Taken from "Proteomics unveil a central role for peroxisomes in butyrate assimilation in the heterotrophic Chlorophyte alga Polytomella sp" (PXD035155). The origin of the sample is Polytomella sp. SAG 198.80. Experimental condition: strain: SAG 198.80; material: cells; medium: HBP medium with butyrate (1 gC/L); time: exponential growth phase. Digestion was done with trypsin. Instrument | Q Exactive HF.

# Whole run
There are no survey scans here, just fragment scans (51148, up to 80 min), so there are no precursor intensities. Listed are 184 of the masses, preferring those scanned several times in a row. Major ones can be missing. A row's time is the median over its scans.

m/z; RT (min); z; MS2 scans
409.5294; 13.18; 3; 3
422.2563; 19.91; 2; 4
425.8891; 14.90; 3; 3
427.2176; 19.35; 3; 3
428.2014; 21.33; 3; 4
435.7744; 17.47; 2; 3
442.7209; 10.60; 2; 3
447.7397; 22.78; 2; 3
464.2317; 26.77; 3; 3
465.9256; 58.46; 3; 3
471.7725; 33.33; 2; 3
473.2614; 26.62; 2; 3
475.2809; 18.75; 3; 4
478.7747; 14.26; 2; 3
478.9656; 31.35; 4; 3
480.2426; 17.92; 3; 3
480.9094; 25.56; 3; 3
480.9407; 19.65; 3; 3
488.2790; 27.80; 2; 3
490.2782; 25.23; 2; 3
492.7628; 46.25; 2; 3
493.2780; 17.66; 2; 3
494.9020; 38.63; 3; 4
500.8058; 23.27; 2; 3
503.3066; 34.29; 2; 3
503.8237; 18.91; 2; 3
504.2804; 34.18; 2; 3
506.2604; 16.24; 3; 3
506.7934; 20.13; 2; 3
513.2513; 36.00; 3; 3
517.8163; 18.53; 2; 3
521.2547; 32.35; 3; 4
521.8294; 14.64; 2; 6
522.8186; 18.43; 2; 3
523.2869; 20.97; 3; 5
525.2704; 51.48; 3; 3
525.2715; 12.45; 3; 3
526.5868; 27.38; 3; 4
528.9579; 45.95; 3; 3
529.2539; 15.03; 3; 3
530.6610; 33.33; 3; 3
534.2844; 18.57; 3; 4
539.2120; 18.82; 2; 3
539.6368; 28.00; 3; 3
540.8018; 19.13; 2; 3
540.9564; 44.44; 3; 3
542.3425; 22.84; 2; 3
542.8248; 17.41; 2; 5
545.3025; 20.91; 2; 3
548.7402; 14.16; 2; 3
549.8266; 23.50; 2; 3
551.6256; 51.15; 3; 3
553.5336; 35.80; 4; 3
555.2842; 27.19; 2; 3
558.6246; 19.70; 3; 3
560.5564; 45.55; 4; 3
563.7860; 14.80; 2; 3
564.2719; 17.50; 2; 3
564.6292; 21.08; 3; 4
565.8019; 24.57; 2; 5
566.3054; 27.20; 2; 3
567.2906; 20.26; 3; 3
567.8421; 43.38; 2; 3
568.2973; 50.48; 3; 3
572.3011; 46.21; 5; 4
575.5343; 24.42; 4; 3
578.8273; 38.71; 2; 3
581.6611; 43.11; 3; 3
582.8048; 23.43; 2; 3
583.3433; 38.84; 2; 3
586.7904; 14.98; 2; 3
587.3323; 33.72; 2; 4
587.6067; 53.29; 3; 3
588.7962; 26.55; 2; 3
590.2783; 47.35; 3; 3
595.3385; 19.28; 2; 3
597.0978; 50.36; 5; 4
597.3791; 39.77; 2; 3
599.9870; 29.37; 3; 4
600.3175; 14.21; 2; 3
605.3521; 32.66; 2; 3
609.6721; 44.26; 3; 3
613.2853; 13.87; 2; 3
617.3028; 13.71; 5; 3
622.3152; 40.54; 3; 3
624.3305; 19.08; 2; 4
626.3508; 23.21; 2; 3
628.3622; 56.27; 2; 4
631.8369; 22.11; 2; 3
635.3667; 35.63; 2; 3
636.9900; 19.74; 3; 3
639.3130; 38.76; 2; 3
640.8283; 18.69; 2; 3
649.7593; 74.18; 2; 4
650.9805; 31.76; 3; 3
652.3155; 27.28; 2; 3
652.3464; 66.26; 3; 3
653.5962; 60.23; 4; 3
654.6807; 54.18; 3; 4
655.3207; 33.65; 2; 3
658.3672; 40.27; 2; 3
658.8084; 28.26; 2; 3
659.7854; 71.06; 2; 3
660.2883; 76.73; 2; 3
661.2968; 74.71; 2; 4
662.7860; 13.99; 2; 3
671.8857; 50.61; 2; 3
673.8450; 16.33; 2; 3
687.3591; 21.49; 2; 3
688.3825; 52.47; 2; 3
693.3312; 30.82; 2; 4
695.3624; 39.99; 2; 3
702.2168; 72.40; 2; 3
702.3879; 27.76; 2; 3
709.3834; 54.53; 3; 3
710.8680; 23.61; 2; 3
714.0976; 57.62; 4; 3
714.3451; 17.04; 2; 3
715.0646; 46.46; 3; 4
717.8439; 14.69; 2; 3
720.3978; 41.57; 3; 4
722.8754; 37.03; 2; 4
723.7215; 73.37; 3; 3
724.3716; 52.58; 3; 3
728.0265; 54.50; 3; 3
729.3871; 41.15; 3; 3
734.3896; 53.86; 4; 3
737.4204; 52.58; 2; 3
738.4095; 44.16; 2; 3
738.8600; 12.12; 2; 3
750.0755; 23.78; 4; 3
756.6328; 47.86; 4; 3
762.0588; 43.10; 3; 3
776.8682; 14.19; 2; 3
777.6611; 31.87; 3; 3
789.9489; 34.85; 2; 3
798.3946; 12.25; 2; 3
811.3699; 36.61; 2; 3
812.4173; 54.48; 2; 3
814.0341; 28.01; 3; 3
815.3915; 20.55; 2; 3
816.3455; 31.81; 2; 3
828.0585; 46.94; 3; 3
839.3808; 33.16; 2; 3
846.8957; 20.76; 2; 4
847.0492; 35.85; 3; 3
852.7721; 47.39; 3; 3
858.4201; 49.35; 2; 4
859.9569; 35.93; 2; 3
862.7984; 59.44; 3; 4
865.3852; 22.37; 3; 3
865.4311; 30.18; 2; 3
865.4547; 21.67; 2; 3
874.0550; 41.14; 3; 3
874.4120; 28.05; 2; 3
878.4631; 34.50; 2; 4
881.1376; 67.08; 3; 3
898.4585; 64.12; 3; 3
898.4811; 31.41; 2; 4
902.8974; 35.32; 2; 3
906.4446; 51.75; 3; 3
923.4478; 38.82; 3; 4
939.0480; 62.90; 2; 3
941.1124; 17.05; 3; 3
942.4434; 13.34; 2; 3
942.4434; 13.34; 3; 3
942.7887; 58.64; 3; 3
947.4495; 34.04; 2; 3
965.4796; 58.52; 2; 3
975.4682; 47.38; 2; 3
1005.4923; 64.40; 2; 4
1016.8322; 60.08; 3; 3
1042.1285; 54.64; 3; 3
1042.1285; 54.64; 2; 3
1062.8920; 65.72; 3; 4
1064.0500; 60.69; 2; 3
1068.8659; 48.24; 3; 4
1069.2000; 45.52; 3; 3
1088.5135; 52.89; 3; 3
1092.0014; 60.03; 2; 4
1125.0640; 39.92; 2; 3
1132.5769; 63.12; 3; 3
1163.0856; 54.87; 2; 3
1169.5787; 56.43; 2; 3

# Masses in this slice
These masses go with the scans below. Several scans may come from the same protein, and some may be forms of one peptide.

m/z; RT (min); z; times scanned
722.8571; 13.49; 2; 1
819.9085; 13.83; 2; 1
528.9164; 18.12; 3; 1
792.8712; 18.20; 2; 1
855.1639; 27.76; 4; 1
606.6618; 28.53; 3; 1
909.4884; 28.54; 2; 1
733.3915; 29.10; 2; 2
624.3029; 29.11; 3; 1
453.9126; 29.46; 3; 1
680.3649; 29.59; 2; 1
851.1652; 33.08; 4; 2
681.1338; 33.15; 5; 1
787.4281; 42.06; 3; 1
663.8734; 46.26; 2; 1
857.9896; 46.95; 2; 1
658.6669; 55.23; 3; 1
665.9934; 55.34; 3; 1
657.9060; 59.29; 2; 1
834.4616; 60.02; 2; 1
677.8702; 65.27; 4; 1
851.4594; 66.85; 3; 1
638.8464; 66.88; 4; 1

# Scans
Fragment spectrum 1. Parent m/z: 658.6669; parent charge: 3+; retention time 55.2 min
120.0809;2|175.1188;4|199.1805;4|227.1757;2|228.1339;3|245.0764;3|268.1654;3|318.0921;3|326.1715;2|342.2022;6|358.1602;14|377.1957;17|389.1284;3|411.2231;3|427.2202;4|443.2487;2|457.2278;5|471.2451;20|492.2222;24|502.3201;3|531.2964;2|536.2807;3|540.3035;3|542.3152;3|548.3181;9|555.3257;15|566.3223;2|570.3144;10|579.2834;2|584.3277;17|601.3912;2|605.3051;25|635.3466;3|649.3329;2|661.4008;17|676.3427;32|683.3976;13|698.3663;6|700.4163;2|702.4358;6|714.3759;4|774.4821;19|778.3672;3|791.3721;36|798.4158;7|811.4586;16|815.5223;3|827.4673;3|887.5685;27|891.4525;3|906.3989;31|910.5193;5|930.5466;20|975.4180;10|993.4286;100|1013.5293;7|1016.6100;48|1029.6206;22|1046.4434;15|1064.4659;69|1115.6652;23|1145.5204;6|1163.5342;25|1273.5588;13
Call: ILDEIVQVASDDAIDMAR - secure, 99%
From: Cysteine synthase (A6XGU8, Polytomella parva)
Annotated peaks:
y1	175.1188
a2	199.1805
b2	227.1757
internal VQ	228.1339
internal DE	245.0764
internal SDD	318.0921
b3	342.2022
internal LDE	358.1602
y3	377.1957
internal ASDD	389.1284
a4	443.2487
internal DEIV	457.2278
b4	471.2451
y4	492.2222
b5-H2O	566.3223
b5	584.3277
y5	605.3051
y6	676.3427
b6	683.3976
y7	791.3721
b7	811.4586
y8	906.3989
b8	910.5193
y9-H2O	975.4180
y9	993.4286
y10	1064.4659
y11-H2O	1145.5204
y11	1163.5342

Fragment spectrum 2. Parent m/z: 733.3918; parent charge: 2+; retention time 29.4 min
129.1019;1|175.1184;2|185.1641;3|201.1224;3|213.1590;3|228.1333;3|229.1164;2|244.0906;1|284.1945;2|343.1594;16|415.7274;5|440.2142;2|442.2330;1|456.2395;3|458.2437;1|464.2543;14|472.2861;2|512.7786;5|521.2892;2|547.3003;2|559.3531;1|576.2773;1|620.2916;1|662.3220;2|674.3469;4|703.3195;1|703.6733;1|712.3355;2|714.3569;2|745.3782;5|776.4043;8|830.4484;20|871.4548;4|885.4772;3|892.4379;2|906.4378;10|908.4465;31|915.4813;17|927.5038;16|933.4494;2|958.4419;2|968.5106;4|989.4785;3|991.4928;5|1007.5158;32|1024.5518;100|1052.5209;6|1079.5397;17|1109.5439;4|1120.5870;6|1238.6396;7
Call: VQDVPPPGGFPSIR - secure, 99%
From: NADH dehydrogenase [ubiquinone] 1 alpha subcomplex subunit 13 (PPAR00522_LOCUS5815, A0A7S0UW27, Polytomella parva)
Annotated peaks:
y1	175.1184
internal SI	201.1224
b2	228.1333
internal QD	244.0906
b3	343.1594
y8++	415.7274
internal QDVP	440.2142
y9++	464.2543
y4	472.2861
y10++	512.7786
y8	830.4484
y9	927.5038
y10	1024.5518
y12	1238.6396

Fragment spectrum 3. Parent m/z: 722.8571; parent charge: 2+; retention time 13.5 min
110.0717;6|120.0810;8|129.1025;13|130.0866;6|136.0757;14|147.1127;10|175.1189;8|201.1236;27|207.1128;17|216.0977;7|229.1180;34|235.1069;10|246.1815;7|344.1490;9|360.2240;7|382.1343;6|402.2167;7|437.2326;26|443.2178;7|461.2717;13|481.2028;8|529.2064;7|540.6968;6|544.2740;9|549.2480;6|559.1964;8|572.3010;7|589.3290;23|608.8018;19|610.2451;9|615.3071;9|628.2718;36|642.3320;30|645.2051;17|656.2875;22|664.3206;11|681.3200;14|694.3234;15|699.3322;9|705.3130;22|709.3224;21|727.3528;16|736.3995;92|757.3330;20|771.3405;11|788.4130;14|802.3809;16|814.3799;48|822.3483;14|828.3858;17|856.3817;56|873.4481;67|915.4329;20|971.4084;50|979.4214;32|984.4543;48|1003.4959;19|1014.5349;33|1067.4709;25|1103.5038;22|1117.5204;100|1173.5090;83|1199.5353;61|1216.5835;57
Call: VEVDEHFQTNVK - secure, 99%
From: Dihydrolipoyl dehydrogenase (PPAR00522_LOCUS5763, A0A6U0UY25, Polytomella parva)
Annotated peaks:
immonium H	110.0717
immonium F	120.0810
y1-H2O	129.1025
y1-NH3	130.0866
y1	147.1127
a2	201.1236
internal TN	216.0977
b2	229.1180
y2	246.1815
y3	360.2240
internal DEH	382.1343
y7++	437.2326
b4	443.2178
y4	461.2717
internal VDEH	481.2028
internal DEHF	529.2064
y5-NH3	572.3010
y5	589.3290
y10++	608.8018
y11-H2O++	664.3206
a6	681.3200
b6	709.3224
y6	736.3995
a7	828.3858
b7	856.3817
y7	873.4481
b8	984.4543
b9-H2O	1067.4709
y9	1117.5204
b10	1199.5353
y10	1216.5835

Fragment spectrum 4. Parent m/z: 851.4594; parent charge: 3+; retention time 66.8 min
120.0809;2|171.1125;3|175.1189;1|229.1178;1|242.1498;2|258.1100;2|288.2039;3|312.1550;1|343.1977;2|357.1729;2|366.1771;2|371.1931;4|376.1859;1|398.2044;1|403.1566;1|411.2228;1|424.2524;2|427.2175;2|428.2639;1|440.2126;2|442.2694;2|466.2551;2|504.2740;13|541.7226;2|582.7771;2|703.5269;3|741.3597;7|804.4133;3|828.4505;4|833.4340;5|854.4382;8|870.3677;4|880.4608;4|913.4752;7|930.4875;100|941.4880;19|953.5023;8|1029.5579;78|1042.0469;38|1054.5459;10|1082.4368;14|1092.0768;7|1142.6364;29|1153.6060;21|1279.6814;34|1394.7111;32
Call: LGAEVTVVEFLDHIVPTLDSEIR - secure, 99%
From: Dihydrolipoyl dehydrogenase (PPAR00522_LOCUS5763, A0A6U0UY25, Polytomella parva)
Annotated peaks:
immonium F	120.0809
b2	171.1125
y1	175.1189
internal EV	229.1178
b3	242.1498
internal GAE	258.1100
y2	288.2039
a4	343.1977
internal LDH	366.1771
b4	371.1931
internal VEF	376.1859
internal PTLD	427.2175
y4	504.2740
y7	833.4340
b9-H2O	880.4608
y8-NH3	913.4752
y8	930.4875
y9	1029.5579
y18++	1042.0469
y10	1142.6364
y11	1279.6814
y12	1394.7111

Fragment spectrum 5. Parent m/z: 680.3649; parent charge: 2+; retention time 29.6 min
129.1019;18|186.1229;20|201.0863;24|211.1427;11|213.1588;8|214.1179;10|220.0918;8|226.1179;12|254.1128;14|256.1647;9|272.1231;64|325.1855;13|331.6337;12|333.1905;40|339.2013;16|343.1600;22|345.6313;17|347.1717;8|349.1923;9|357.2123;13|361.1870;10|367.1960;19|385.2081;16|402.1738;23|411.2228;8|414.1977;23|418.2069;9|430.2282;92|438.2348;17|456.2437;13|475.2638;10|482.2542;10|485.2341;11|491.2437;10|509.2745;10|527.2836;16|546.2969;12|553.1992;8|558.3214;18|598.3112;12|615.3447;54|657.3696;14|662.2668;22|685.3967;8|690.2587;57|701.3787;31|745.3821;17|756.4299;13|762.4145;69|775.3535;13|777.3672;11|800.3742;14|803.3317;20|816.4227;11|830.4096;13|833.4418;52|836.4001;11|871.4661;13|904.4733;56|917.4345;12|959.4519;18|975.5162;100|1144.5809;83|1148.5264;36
Call: EAAIAAAFGKPINS - secure, 99%
From: Dihydrolipoyl dehydrogenase (PPAR00522_LOCUS5763, A0A6U0UY25, Polytomella parva)
Annotated peaks:
internal GK	186.1229
b2	201.0863
internal PI	211.1427
internal AAA	214.1179
y2	220.0918
b3-H2O	254.1128
internal AAI	256.1647
b3	272.1231
internal PIN	325.1855
internal FGK	333.1905
internal AAFG	347.1717
a4	357.2123
internal AAAF	361.1870
b4-H2O	367.1960
b4	385.2081
y4	430.2282
b5-H2O	438.2348
b5	456.2437
b6-H2O	509.2745
b6	527.2836
y5	558.3214
b7	598.3112
y6	615.3447
b8	745.3821
y7	762.4145
y8-NH3	816.4227
y8	833.4418
y9	904.4733
y10	975.5162

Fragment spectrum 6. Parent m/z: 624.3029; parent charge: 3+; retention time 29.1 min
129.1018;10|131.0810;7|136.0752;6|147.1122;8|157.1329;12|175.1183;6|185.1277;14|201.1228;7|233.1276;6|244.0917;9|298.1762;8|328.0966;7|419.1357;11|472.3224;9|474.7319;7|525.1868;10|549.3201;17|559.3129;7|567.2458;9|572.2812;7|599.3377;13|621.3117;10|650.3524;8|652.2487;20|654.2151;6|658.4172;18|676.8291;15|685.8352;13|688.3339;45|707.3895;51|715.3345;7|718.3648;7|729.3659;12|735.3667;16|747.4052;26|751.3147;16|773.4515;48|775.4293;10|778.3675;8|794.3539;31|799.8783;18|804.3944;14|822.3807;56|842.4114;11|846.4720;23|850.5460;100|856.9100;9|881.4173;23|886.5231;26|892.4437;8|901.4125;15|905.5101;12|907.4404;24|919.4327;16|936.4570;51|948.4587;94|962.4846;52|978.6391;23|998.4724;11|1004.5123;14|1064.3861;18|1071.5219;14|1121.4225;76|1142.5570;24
Call: SANEVEVALNDGTSTTLK with a sodium ion in place of a proton (+21.982 Da) (unlocalised) - uncertain, 40%; alternatively something unlisted - uncertain, 60%
From: Dihydrolipoyl dehydrogenase (PPAR00522_LOCUS5763, A0A6U0UY25, Polytomella parva), if the peptide is right
Annotated peaks:
y1-H2O	129.1018
a2	131.0810
y1	147.1122
y5	549.3201
y12++	621.3117
y13-H2O++	676.8291
y13++	685.8352
y7	707.3895
y14++	735.3667
y15++	799.8783
y16++	856.9100
y17++	892.4437
y10	1071.5219
y11	1142.5570

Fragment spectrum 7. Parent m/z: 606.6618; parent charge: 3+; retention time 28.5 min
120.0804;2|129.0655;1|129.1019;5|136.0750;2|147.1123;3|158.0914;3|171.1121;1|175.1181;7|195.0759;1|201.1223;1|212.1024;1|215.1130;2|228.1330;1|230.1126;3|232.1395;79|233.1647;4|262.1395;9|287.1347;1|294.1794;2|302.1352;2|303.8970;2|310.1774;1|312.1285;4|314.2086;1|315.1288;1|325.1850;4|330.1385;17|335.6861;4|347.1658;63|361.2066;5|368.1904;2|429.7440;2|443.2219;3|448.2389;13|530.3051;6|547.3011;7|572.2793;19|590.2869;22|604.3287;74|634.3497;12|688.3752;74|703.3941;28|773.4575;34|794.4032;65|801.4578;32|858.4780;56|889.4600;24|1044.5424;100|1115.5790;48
Call: RPYLTGLGADAVGVSVDK - secure, 99%
From: Dihydrolipoyl dehydrogenase (PPAR00522_LOCUS5763, A0A6U0UY25, Polytomella parva)
Annotated peaks:
internal GA	129.0655
y1-H2O	129.1019
immonium Y	136.0750
y1	147.1123
internal GL	171.1121
internal GLG	228.1330
y2	262.1395
internal SVD	302.1352
internal GADA	315.1288
b6-H2O++	335.6861
y3	361.2066
b8++	429.7440
y4	448.2389
b4	530.3051
y5	547.3011
y6	604.3287
b6	688.3752
y7	703.3941
b7	801.4578
b8	858.4780
y9	889.4600
b10	1044.5424
b11	1115.5790

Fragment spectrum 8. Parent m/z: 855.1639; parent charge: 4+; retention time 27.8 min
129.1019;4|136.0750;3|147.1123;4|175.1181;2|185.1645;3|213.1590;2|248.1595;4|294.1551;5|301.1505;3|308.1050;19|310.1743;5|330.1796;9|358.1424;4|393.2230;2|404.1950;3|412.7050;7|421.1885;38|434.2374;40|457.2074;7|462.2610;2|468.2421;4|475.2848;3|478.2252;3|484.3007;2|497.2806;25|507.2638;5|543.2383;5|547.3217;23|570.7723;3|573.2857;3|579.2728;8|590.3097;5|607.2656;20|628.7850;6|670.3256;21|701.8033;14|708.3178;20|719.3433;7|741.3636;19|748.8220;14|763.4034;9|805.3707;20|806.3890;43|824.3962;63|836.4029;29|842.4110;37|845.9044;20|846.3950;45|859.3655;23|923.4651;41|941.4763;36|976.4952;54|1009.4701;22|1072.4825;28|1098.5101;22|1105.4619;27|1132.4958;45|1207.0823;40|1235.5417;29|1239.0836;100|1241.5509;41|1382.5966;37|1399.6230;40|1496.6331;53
Call: VGHVNYATVPSIC[Carbamidomethyl]YTHPEVAM[Oxidation]VGLSEDEAKK - probable, 90%
From: Dihydrolipoyl dehydrogenase (PPAR00522_LOCUS5763, A0A6U0UY25, Polytomella parva)
Annotated peaks:
a2	129.1019
immonium Y	136.0750
y1	147.1123
b3	294.1551
b4	393.2230
b8-H2O++	412.7050
y4	475.2848
b5	507.2638
y5-NH3	573.2857
y5	590.3097
b6	670.3256
y6	719.3433
b7	741.3636
y7	806.3890
b8-H2O	824.3962
b8	842.4110
b9-H2O	923.4651
b9	941.4763
y9	976.4952
b20++	1098.5101
y22-CH4SO++	1207.0823
y22++	1239.0836

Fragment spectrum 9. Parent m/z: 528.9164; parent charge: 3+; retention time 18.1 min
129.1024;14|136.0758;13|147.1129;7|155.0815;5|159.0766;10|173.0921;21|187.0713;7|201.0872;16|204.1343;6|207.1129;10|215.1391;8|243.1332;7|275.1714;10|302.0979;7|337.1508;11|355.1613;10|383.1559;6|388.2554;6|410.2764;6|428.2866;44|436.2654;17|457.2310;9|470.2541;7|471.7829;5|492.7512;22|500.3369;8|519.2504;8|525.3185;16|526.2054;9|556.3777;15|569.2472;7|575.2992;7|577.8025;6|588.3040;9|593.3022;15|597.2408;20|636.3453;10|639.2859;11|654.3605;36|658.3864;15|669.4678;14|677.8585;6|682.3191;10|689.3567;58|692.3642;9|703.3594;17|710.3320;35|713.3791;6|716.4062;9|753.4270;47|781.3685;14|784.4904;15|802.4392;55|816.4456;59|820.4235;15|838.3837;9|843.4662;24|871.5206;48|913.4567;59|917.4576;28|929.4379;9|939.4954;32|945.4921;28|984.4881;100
Call: AEEDGVAC[Carbamidomethyl]VEHIAGK - secure, 99%
From: Dihydrolipoyl dehydrogenase (PPAR00522_LOCUS5763, A0A6U0UY25, Polytomella parva)
Annotated peaks:
y1-H2O	129.1024
y1	147.1129
a2	173.0921
b2	201.0872
y2	204.1343
y3	275.1714
internal EDG	302.0979
y4	388.2554
y8++	457.2310
y9++	492.7512
y5	525.3185
internal C[Carbamidomethyl]VEH	526.2054
y6-H2O	636.3453
y6	654.3605
y7	753.4270
y8	913.4567
y9	984.4881

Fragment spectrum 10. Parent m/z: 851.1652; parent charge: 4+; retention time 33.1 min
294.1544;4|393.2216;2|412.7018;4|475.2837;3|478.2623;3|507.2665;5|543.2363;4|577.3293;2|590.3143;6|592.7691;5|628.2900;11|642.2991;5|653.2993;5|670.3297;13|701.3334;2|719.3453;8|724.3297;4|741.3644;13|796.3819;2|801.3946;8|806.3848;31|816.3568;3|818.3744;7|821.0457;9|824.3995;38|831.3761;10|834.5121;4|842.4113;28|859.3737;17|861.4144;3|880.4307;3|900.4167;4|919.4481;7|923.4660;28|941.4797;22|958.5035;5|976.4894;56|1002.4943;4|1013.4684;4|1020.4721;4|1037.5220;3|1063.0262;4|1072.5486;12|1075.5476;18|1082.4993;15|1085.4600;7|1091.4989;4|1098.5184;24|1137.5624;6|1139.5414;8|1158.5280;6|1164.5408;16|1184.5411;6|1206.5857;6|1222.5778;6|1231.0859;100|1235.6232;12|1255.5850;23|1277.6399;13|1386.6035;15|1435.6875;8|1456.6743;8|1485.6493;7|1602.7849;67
Compared with scan 8, the neutral mass is about 15.99 Da lighter. Recurring here: that scan's b8, b9, b20++, y4, y5, y6, y7 and y9. Moved by the same mass, divided by the ion's charge: that scan's y22++ to 1231.0859.
Call: VGHVNYATVPSIC[Carbamidomethyl]YTHPEVAMVGLSEDEAKK - secure, 99%
From: Dihydrolipoyl dehydrogenase (PPAR00522_LOCUS5763, A0A6U0UY25, Polytomella parva)
Annotated peaks:
b3	294.1544
b4	393.2216
b8-H2O++	412.7018
y4	475.2837
b5	507.2665
y5	590.3143
b6-NH3	653.2993
b6	670.3297
y6-H2O	701.3334
y6	719.3453
b7-NH3	724.3297
b7	741.3644
y7	806.3848
y22+++	821.0457
b8-H2O	824.3995
b8	842.4113
y16-H2O++	861.4144
b16++	900.4167
b9-H2O	923.4660
b9	941.4797
y9	976.4894
y18++	1002.4943
b18++	1013.4684
b19++	1063.0262
y10	1075.5476
y19++	1082.4993
b20++	1098.5184
y11	1206.5857
y22-NH3++	1222.5778
y22++	1231.0859
y12	1277.6399
y15	1602.7849

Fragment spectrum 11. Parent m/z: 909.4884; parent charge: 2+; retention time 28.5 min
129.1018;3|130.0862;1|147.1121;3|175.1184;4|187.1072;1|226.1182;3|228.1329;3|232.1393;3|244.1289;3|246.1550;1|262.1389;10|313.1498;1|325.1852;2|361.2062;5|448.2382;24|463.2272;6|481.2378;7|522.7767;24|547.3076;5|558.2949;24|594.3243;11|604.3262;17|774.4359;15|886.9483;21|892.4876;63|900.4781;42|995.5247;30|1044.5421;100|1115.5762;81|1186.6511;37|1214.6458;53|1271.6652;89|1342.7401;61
Same neutral mass as scan 7, in a different charge state and at about the same time. Recurring here: that scan's b10, b11, y1, y2, y3, y4, y5 and y6.
Call: RPYLTGLGADAVGVSVDK - secure, 99%
From: Dihydrolipoyl dehydrogenase (PPAR00522_LOCUS5763, A0A6U0UY25, Polytomella parva)
Annotated peaks:
y1-H2O	129.1018
y1-NH3	130.0862
y1	147.1121
internal VS	187.1072
internal GLG	228.1329
y2-H2O	244.1289
y2	262.1389
y3	361.2062
y4	448.2382
b10++	522.7767
y5	547.3076
b11++	558.2949
y6	604.3262
y8	774.4359
precursor-H2O++	900.4781
b10	1044.5421
b11	1115.5762
a12	1186.6511
b12	1214.6458
b13	1271.6652

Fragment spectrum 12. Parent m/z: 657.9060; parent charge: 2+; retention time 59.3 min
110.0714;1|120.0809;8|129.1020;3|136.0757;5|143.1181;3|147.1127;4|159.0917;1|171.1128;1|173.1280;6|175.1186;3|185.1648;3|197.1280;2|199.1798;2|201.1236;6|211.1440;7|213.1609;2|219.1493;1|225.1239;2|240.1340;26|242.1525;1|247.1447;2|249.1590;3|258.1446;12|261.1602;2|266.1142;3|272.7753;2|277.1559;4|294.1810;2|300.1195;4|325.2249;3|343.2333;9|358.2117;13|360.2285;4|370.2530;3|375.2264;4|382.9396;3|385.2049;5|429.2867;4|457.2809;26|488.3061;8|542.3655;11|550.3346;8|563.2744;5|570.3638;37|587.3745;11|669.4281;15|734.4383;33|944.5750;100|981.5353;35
Call: LSGLPLFVLVEK - secure, 99%
From: adenine phosphoribosyltransferase (PPAR00522_LOCUS13915, A0A7S0V746, Polytomella parva)
Annotated peaks:
immonium F	120.0809
y1-H2O	129.1020
internal GL-CO	143.1181
y1	147.1127
internal GL	171.1128
a2	173.1280
internal VL-CO	185.1648
b2	201.1236
internal LP	211.1440
internal VL	213.1609
internal FV-CO	219.1493
b3-H2O	240.1340
internal FV	247.1447
b3	258.1446
internal LF	261.1602
internal PLF	358.2117
internal LFV	360.2285
y3	375.2264
internal PLFV	457.2809
y4	488.3061
internal PLFVL	570.3638
y5	587.3745
internal PLFVLV	669.4281
y6	734.4383
y8	944.5750

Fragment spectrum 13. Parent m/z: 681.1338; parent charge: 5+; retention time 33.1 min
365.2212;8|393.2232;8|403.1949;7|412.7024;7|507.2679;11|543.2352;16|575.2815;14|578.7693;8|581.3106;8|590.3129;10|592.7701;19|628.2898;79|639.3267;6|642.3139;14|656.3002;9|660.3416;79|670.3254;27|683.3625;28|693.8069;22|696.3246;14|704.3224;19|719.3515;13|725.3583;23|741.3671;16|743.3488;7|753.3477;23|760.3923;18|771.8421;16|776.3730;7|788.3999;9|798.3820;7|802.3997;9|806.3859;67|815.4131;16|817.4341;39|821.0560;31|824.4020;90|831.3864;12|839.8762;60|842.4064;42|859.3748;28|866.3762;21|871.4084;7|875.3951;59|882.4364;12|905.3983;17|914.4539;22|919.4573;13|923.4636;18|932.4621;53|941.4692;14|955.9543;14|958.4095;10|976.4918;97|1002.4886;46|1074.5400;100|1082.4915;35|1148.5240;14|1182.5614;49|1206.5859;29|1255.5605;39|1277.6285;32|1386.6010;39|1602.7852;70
The same neutral mass as scan 10, in a different charge state and at about the same time. Recurring here: that scan's y7, y9, y11, y12, y15, y18++, y19++ and y22+++.
Call: VGHVNYATVPSIC[Carbamidomethyl]YTHPEVAMVGLSEDEAKK - secure, 99%
From: Dihydrolipoyl dehydrogenase (PPAR00522_LOCUS5763, A0A6U0UY25, Polytomella parva)
Annotated peaks:
b4	393.2232
b8-H2O++	412.7024
b5	507.2679
y5	590.3129
y12++	639.3267
b6	670.3254
y6	719.3515
b7	741.3671
b21+++	776.3730
y7	806.3859
y22+++	821.0560
b8-H2O	824.4020
b8	842.4064
y8	919.4573
b9-H2O	923.4636
b9	941.4692
y9	976.4918
y18++	1002.4886
y19++	1082.4915
y21++	1182.5614
y11	1206.5859
y12	1277.6285
y15	1602.7852

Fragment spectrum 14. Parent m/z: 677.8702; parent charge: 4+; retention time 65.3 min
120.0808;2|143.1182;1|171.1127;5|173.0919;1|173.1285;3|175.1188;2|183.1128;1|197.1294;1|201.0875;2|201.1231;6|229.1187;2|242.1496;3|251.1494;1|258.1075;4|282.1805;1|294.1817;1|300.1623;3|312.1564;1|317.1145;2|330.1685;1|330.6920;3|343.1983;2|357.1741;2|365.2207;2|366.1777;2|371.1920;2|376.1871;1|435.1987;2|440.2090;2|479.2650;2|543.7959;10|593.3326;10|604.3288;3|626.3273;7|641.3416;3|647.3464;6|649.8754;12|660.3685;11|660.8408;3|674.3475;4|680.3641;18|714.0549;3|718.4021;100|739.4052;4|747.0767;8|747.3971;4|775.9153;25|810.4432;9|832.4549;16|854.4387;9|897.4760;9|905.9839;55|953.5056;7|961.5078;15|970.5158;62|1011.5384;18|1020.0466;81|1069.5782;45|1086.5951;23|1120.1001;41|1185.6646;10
Relative to scan 4, this peptide measures about 156.10 Da heavier. Shared peaks include scan 4's b2, b3, b4 and y1. Moved by the same mass, divided by the ion's charge: that scan's y4 to 660.3685 (y5 here), y8 to 1086.5951 (y9 here), y9 to 1185.6646 (y10 here), y18++ to 1120.1001 (y19++ here).
Call: LGAEVTVVEFLDHIVPTLDSEIRR - secure, 99%
From: Dihydrolipoyl dehydrogenase (PPAR00522_LOCUS5763, A0A6U0UY25, Polytomella parva)
Annotated peaks:
immonium F	120.0808
a2	143.1182
b2	171.1127
internal AE-CO	173.0919
internal VT-CO	173.1285
y1	175.1188
internal VT-H2O	183.1128
internal VP	197.1294
internal AE	201.0875
internal VT	201.1231
internal EV	229.1187
b3	242.1496
internal HI	251.1494
internal GAE	258.1075
y5++	330.6920
a4	343.1983
internal GAEV	357.1741
internal LDH	366.1777
b4	371.1920
internal VEF	376.1871
y12+++	479.2650
y9++	543.7959
y10++	593.3326
y15+++	604.3288
y16+++	647.3464
y11++	649.8754
y5	660.3685
y17+++	680.3641
y12++	718.4021
y19+++	747.0767
y13++	775.9153
y14++	832.4549
y15-NH3++	897.4760
y15++	905.9839
y16-H2O++	961.5078
y16++	970.5158
y17-NH3++	1011.5384
y17++	1020.0466
y18++	1069.5782
y9	1086.5951
y19++	1120.1001
y10	1185.6646

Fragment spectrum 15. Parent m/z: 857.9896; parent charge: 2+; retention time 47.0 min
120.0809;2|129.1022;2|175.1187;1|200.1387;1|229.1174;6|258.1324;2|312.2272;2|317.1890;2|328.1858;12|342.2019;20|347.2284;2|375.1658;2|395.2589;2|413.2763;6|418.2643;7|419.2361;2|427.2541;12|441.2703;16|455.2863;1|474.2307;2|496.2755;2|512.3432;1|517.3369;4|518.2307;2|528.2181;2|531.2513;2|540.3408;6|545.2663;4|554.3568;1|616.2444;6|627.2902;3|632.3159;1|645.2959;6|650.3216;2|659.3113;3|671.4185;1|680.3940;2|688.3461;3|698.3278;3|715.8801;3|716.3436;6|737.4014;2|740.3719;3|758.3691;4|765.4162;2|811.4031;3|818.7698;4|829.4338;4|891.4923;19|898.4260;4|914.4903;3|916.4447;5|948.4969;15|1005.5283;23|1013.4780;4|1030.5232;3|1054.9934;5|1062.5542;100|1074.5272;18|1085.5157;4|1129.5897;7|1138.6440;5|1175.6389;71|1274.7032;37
Call: IDLVVIGGGPGGYVASIK - secure, 99%
From: Dihydrolipoyl dehydrogenase (PPAR00522_LOCUS5763, A0A6U0UY25, Polytomella parva)
Annotated peaks:
y1-H2O	129.1022
b2	229.1174
internal LVV	312.2272
internal DLV	328.1858
b3	342.2019
y3	347.2284
internal PGGY	375.1658
a4	413.2763
y4	418.2643
internal DLVV	427.2541
b4	441.2703
internal PGGYV	474.2307
a5	512.3432
y5	517.3369
b5	540.3408
internal PGGYVA	545.2663
y6	680.3940
y9	891.4923
y11	1005.5283
y12	1062.5542
y13	1175.6389
y14	1274.7032

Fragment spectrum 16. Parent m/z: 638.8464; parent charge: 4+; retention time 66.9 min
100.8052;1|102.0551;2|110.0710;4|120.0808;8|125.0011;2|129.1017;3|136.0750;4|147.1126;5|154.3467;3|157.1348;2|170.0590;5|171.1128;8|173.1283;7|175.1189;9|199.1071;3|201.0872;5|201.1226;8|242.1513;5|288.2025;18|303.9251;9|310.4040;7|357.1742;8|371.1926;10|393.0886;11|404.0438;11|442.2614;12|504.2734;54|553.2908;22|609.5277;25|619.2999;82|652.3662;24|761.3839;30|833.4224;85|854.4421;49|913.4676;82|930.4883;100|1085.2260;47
Same neutral mass as scan 4, in a different charge state and at about the same time. The peaks in common include that scan's b2, b3, b4, y1, y2, y4 and y8.
Call: LGAEVTVVEFLDHIVPTLDSEIR - probable, 90%
From: Dihydrolipoyl dehydrogenase (PPAR00522_LOCUS5763, A0A6U0UY25, Polytomella parva)
Annotated peaks:
immonium E	102.0551
immonium H	110.0710
immonium F	120.0808
b2	171.1128
internal VT-CO	173.1283
y1	175.1189
internal PT	199.1071
internal AE	201.0872
internal VT	201.1226
b3	242.1513
y2	288.2025
internal GAEV	357.1742
b4	371.1926
y4	504.2734
y5	619.2999
b7-H2O	652.3662
y8-NH3	913.4676
y8	930.4883

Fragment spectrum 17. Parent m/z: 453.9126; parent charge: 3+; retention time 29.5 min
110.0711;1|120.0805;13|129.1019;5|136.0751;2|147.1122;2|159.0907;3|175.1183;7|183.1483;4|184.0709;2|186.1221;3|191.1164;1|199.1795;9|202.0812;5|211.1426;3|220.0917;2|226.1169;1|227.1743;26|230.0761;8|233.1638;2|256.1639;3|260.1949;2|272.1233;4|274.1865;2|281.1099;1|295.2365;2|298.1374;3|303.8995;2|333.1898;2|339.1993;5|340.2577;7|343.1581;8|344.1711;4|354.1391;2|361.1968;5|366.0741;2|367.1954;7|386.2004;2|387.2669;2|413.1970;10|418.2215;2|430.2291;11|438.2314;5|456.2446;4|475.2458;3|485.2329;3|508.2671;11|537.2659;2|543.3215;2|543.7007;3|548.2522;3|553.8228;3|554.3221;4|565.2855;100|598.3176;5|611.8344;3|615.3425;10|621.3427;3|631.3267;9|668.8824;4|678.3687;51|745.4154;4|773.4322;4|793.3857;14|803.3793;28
Same neutral mass as scan 5, at another charge and at about the same time. The peaks in common include scan 5's b3, b5, b7, y2, y4 and y6.
Call: EAAIAAAFGKPINS - probable, 90%
From: Dihydrolipoyl dehydrogenase (PPAR00522_LOCUS5763, A0A6U0UY25, Polytomella parva)
Annotated peaks:
immonium F	120.0805
y2-H2O	202.0812
y2	220.0917
b3	272.1233
b4-H2O	367.1954
y4-NH3	413.1970
y4	430.2291
b5-H2O	438.2314
b5	456.2446
b7	598.3176
y6	615.3425

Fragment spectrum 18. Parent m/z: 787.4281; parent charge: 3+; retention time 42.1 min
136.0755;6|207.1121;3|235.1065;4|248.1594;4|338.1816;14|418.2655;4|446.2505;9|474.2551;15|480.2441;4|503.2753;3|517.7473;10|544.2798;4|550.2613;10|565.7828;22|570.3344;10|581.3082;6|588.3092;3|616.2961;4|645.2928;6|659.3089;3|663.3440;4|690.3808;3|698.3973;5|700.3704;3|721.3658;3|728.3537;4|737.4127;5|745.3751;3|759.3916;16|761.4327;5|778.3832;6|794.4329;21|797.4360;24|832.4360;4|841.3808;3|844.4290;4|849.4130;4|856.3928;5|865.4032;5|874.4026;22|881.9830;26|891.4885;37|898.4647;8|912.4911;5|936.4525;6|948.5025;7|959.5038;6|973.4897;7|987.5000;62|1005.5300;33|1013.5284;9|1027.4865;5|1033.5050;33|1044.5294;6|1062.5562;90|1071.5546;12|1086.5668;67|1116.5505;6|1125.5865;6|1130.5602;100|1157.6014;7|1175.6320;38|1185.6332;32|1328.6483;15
Relative to scan 15, the neutral mass is about 645.30 Da heavier. Recurring here: that scan's y4, y9, y11, y12 and y13. Shifted by that mass: that scan's b2 to 874.4026 (b8 here), b3 to 987.5000 (b9 here), b4 to 1086.5668 (b10 here), b5 to 1185.6332 (b11 here).
Call: STAEEKIDLVVIGGGPGGYVASIK - secure, 99%
From: Dihydrolipoyl dehydrogenase (PPAR00522_LOCUS5763, A0A6U0UY25, Polytomella parva)
Annotated peaks:
immonium Y	136.0755
y4	418.2655
y9++	446.2505
y11++	503.2753
y7	737.4127
b7	759.3916
y8	794.4329
b18-NH3++	832.4360
b8-H2O	856.3928
b8	874.4026
y9	891.4885
y10	948.5025
a9	959.5038
b9	987.5000
y11	1005.5300
y12-H2O	1044.5294
y12	1062.5562
b10	1086.5668
y13	1175.6320
b11	1185.6332

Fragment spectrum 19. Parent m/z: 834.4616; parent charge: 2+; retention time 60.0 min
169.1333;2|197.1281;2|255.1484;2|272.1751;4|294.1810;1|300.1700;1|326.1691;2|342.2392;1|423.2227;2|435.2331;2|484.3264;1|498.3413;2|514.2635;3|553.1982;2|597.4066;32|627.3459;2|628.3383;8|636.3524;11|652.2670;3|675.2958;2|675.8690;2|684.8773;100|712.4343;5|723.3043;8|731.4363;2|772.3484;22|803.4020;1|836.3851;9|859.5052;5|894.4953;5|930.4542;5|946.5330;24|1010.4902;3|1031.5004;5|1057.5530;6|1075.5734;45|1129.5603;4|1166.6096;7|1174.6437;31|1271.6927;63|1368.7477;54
Call: WLPPVESFDVRPLI - secure, 99%
From: NADH dehydrogenase [ubiquinone] 1 alpha subcomplex subunit 13 (PPAR00522_LOCUS5815, A0A7S0UW27, Polytomella parva)
Annotated peaks:
internal PV-CO	169.1333
internal PV	197.1281
a2	272.1751
internal PPV	294.1810
b2	300.1700
internal PVE	326.1691
y3	342.2392
internal PPVE	423.2227
y4	498.3413
y5	597.4066
y11-H2O++	627.3459
y11++	636.3524
internal PVESFD	675.2958
y12-H2O++	675.8690
y12++	684.8773
y6	712.4343
y7	859.5052
y8	946.5330
y9	1075.5734
y10	1174.6437
y11	1271.6927
y12	1368.7477

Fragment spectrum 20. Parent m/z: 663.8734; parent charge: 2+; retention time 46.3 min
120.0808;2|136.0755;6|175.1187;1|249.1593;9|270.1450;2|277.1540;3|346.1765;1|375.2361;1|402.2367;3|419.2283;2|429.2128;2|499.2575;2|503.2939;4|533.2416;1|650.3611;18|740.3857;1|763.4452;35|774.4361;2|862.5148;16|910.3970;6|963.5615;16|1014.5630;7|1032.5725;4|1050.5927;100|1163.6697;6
Call: YLSTVLFQSLR - secure, 99%
From: Cysteine synthase (A6XGU8, Polytomella parva)
Annotated peaks:
immonium F	120.0808
immonium Y	136.0755
y1	175.1187
a2	249.1593
b2	277.1540
b3-H2O	346.1765
y3	375.2361
y4	503.2939
y5	650.3611
y6	763.4452
y7	862.5148
y8	963.5615
y9	1050.5927
y10	1163.6697

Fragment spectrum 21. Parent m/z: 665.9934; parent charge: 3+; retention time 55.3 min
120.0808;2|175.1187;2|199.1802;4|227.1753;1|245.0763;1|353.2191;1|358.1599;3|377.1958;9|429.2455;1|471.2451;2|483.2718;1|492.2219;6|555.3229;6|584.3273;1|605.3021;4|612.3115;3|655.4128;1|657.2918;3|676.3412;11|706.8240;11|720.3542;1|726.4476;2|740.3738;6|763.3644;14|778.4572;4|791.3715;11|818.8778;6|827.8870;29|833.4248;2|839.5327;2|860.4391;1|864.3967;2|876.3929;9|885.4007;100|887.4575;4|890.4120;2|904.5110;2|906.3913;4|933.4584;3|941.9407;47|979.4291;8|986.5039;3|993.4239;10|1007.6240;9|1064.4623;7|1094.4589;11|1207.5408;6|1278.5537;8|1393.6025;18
Call: unidentified

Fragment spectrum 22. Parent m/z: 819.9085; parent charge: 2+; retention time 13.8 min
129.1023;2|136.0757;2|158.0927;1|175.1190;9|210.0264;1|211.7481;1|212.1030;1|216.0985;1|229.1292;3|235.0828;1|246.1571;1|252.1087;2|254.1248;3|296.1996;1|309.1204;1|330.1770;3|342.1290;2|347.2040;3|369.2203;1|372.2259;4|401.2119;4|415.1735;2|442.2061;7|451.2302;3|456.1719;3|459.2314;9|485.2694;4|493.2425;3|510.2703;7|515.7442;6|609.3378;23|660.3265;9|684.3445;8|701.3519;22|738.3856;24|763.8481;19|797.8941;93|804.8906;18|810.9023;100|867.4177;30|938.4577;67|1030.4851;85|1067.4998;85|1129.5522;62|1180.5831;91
Call: STNRLEAEEVYTAR - secure, 99%
From: NADH dehydrogenase [ubiquinone] 1 alpha subcomplex subunit 13 (PPAR00522_LOCUS5815, A0A7S0UW27, Polytomella parva)
Annotated peaks:
immonium Y	136.0757
y1-NH3	158.0927
y1	175.1190
internal TN	216.0985
y2-NH3	229.1292
y2	246.1571
y3-NH3	330.1770
y3	347.2040
b4-NH3	442.2061
b8++	451.2302
b4	459.2314
y4-NH3	493.2425
y4	510.2703
b9++	515.7442
y5	609.3378
y11-NH3++	660.3265
b6	701.3519
y6	738.3856
precursor-H2O++	810.9023
y7	867.4177
y8	938.4577
b9	1030.4851
y9	1067.4998
b10	1129.5522
y10	1180.5831

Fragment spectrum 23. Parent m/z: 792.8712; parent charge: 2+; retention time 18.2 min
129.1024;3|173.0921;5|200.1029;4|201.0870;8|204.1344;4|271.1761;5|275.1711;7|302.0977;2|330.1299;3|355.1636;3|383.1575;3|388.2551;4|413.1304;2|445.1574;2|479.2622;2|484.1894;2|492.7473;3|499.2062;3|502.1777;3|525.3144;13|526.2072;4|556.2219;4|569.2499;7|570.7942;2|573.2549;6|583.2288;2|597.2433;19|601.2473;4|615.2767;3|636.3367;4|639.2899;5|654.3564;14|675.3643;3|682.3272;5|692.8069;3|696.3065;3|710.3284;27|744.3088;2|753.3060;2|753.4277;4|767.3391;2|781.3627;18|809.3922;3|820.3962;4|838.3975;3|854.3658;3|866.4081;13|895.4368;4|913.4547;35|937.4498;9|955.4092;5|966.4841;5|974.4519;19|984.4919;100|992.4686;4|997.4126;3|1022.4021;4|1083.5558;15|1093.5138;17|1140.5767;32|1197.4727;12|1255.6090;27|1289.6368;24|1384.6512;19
Same neutral mass as scan 9, in a different charge state and at about the same time. Recurring here: scan 9's y3, y4, y5, y6, y7, y8, y9 and y9++.
Call: AEEDGVAC[Carbamidomethyl]VEHIAGK - secure, 99%
From: Dihydrolipoyl dehydrogenase (PPAR00522_LOCUS5763, A0A6U0UY25, Polytomella parva)
Annotated peaks:
y1-H2O	129.1024
a2	173.0921
b2	201.0870
y2	204.1344
y3	275.1711
internal EDG	302.0977
b3	330.1299
y4	388.2551
b4	445.1574
internal VEHI	479.2622
y9++	492.7473
b5	502.1777
y5	525.3144
internal C[Carbamidomethyl]VEH	526.2072
y11++	570.7942
a6	573.2549
b6	601.2473
y6	654.3564
y7	753.4277
y8-H2O	895.4368
y8	913.4547
y9-H2O	966.4841
y9	984.4919
y10	1083.5558
y11	1140.5767
b11	1197.4727
y12	1255.6090
y13	1384.6512

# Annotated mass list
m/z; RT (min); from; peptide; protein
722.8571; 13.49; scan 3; VEVDEHFQTNVK; Dihydrolipoyl dehydrogenase (A0A6U0UY25)
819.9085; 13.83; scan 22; STNRLEAEEVYTAR; NADH dehydrogenase [ubiquinone] 1 alpha subcomplex subunit 13 (A0A7S0UW27)
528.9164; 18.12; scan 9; AEEDGVAC[Carbamidomethyl]VEHIAGK; Dihydrolipoyl dehydrogenase (A0A6U0UY25)
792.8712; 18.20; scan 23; AEEDGVAC[Carbamidomethyl]VEHIAGK; Dihydrolipoyl dehydrogenase (A0A6U0UY25)
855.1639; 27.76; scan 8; VGHVNYATVPSIC[Carbamidomethyl]YTHPEVAM[Oxidation]VGLSEDEAKK; Dihydrolipoyl dehydrogenase (A0A6U0UY25)
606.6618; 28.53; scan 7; RPYLTGLGADAVGVSVDK; Dihydrolipoyl dehydrogenase (A0A6U0UY25)
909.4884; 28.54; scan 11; RPYLTGLGADAVGVSVDK; Dihydrolipoyl dehydrogenase (A0A6U0UY25)
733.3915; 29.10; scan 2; VQDVPPPGGFPSIR; NADH dehydrogenase [ubiquinone] 1 alpha subcomplex subunit 13 (A0A7S0UW27)
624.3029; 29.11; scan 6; SANEVEVALNDGTSTTLK with a sodium ion in place of a proton (+21.982 Da) (unlocalised) (only a guess); Dihydrolipoyl dehydrogenase (A0A6U0UY25), if the peptide is right
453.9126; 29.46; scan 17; EAAIAAAFGKPINS; Dihydrolipoyl dehydrogenase (A0A6U0UY25)
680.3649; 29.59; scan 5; EAAIAAAFGKPINS; Dihydrolipoyl dehydrogenase (A0A6U0UY25)
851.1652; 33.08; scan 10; VGHVNYATVPSIC[Carbamidomethyl]YTHPEVAMVGLSEDEAKK; Dihydrolipoyl dehydrogenase (A0A6U0UY25)
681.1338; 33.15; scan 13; VGHVNYATVPSIC[Carbamidomethyl]YTHPEVAMVGLSEDEAKK; Dihydrolipoyl dehydrogenase (A0A6U0UY25)
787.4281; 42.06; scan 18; STAEEKIDLVVIGGGPGGYVASIK; Dihydrolipoyl dehydrogenase (A0A6U0UY25)
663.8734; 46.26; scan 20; YLSTVLFQSLR; Cysteine synthase (A6XGU8)
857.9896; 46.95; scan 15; IDLVVIGGGPGGYVASIK; Dihydrolipoyl dehydrogenase (A0A6U0UY25)
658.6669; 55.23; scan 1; ILDEIVQVASDDAIDMAR; Cysteine synthase (A6XGU8)
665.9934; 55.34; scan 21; unassigned; -
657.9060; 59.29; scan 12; LSGLPLFVLVEK; adenine phosphoribosyltransferase (A0A7S0V746)
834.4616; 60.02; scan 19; WLPPVESFDVRPLI; NADH dehydrogenase [ubiquinone] 1 alpha subcomplex subunit 13 (A0A7S0UW27)
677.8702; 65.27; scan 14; LGAEVTVVEFLDHIVPTLDSEIRR; Dihydrolipoyl dehydrogenase (A0A6U0UY25)
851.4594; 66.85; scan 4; LGAEVTVVEFLDHIVPTLDSEIR; Dihydrolipoyl dehydrogenase (A0A6U0UY25)
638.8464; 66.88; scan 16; LGAEVTVVEFLDHIVPTLDSEIR; Dihydrolipoyl dehydrogenase (A0A6U0UY25)

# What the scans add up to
- Scans 1 and 20: 2 peptides of Cysteine synthase (A6XGU8, Polytomella parva). These scans cover residues 13-30 and 76-86 of its 96 residues.
- Scans 2, 19 and 22: 3 peptides of NADH dehydrogenase [ubiquinone] 1 alpha subcomplex subunit 13 (PPAR00522_LOCUS5815, A0A7S0UW27, Polytomella parva). These scans cover residues 21-34, 69-82 and 129-142 of its 142 residues.
- Scans 3, 4, 5, 7, 8, 9, 10, 11, 13, 14, 15, 16, 17, 18 and 23: 9 peptides of Dihydrolipoyl dehydrogenase (PPAR00522_LOCUS5763, A0A6U0UY25, Polytomella parva). These scans cover residues 34-57, 232-255, 311-328, 332-343, 361-406 and 491-504 of its 504 residues. Scan 6 may belong here too.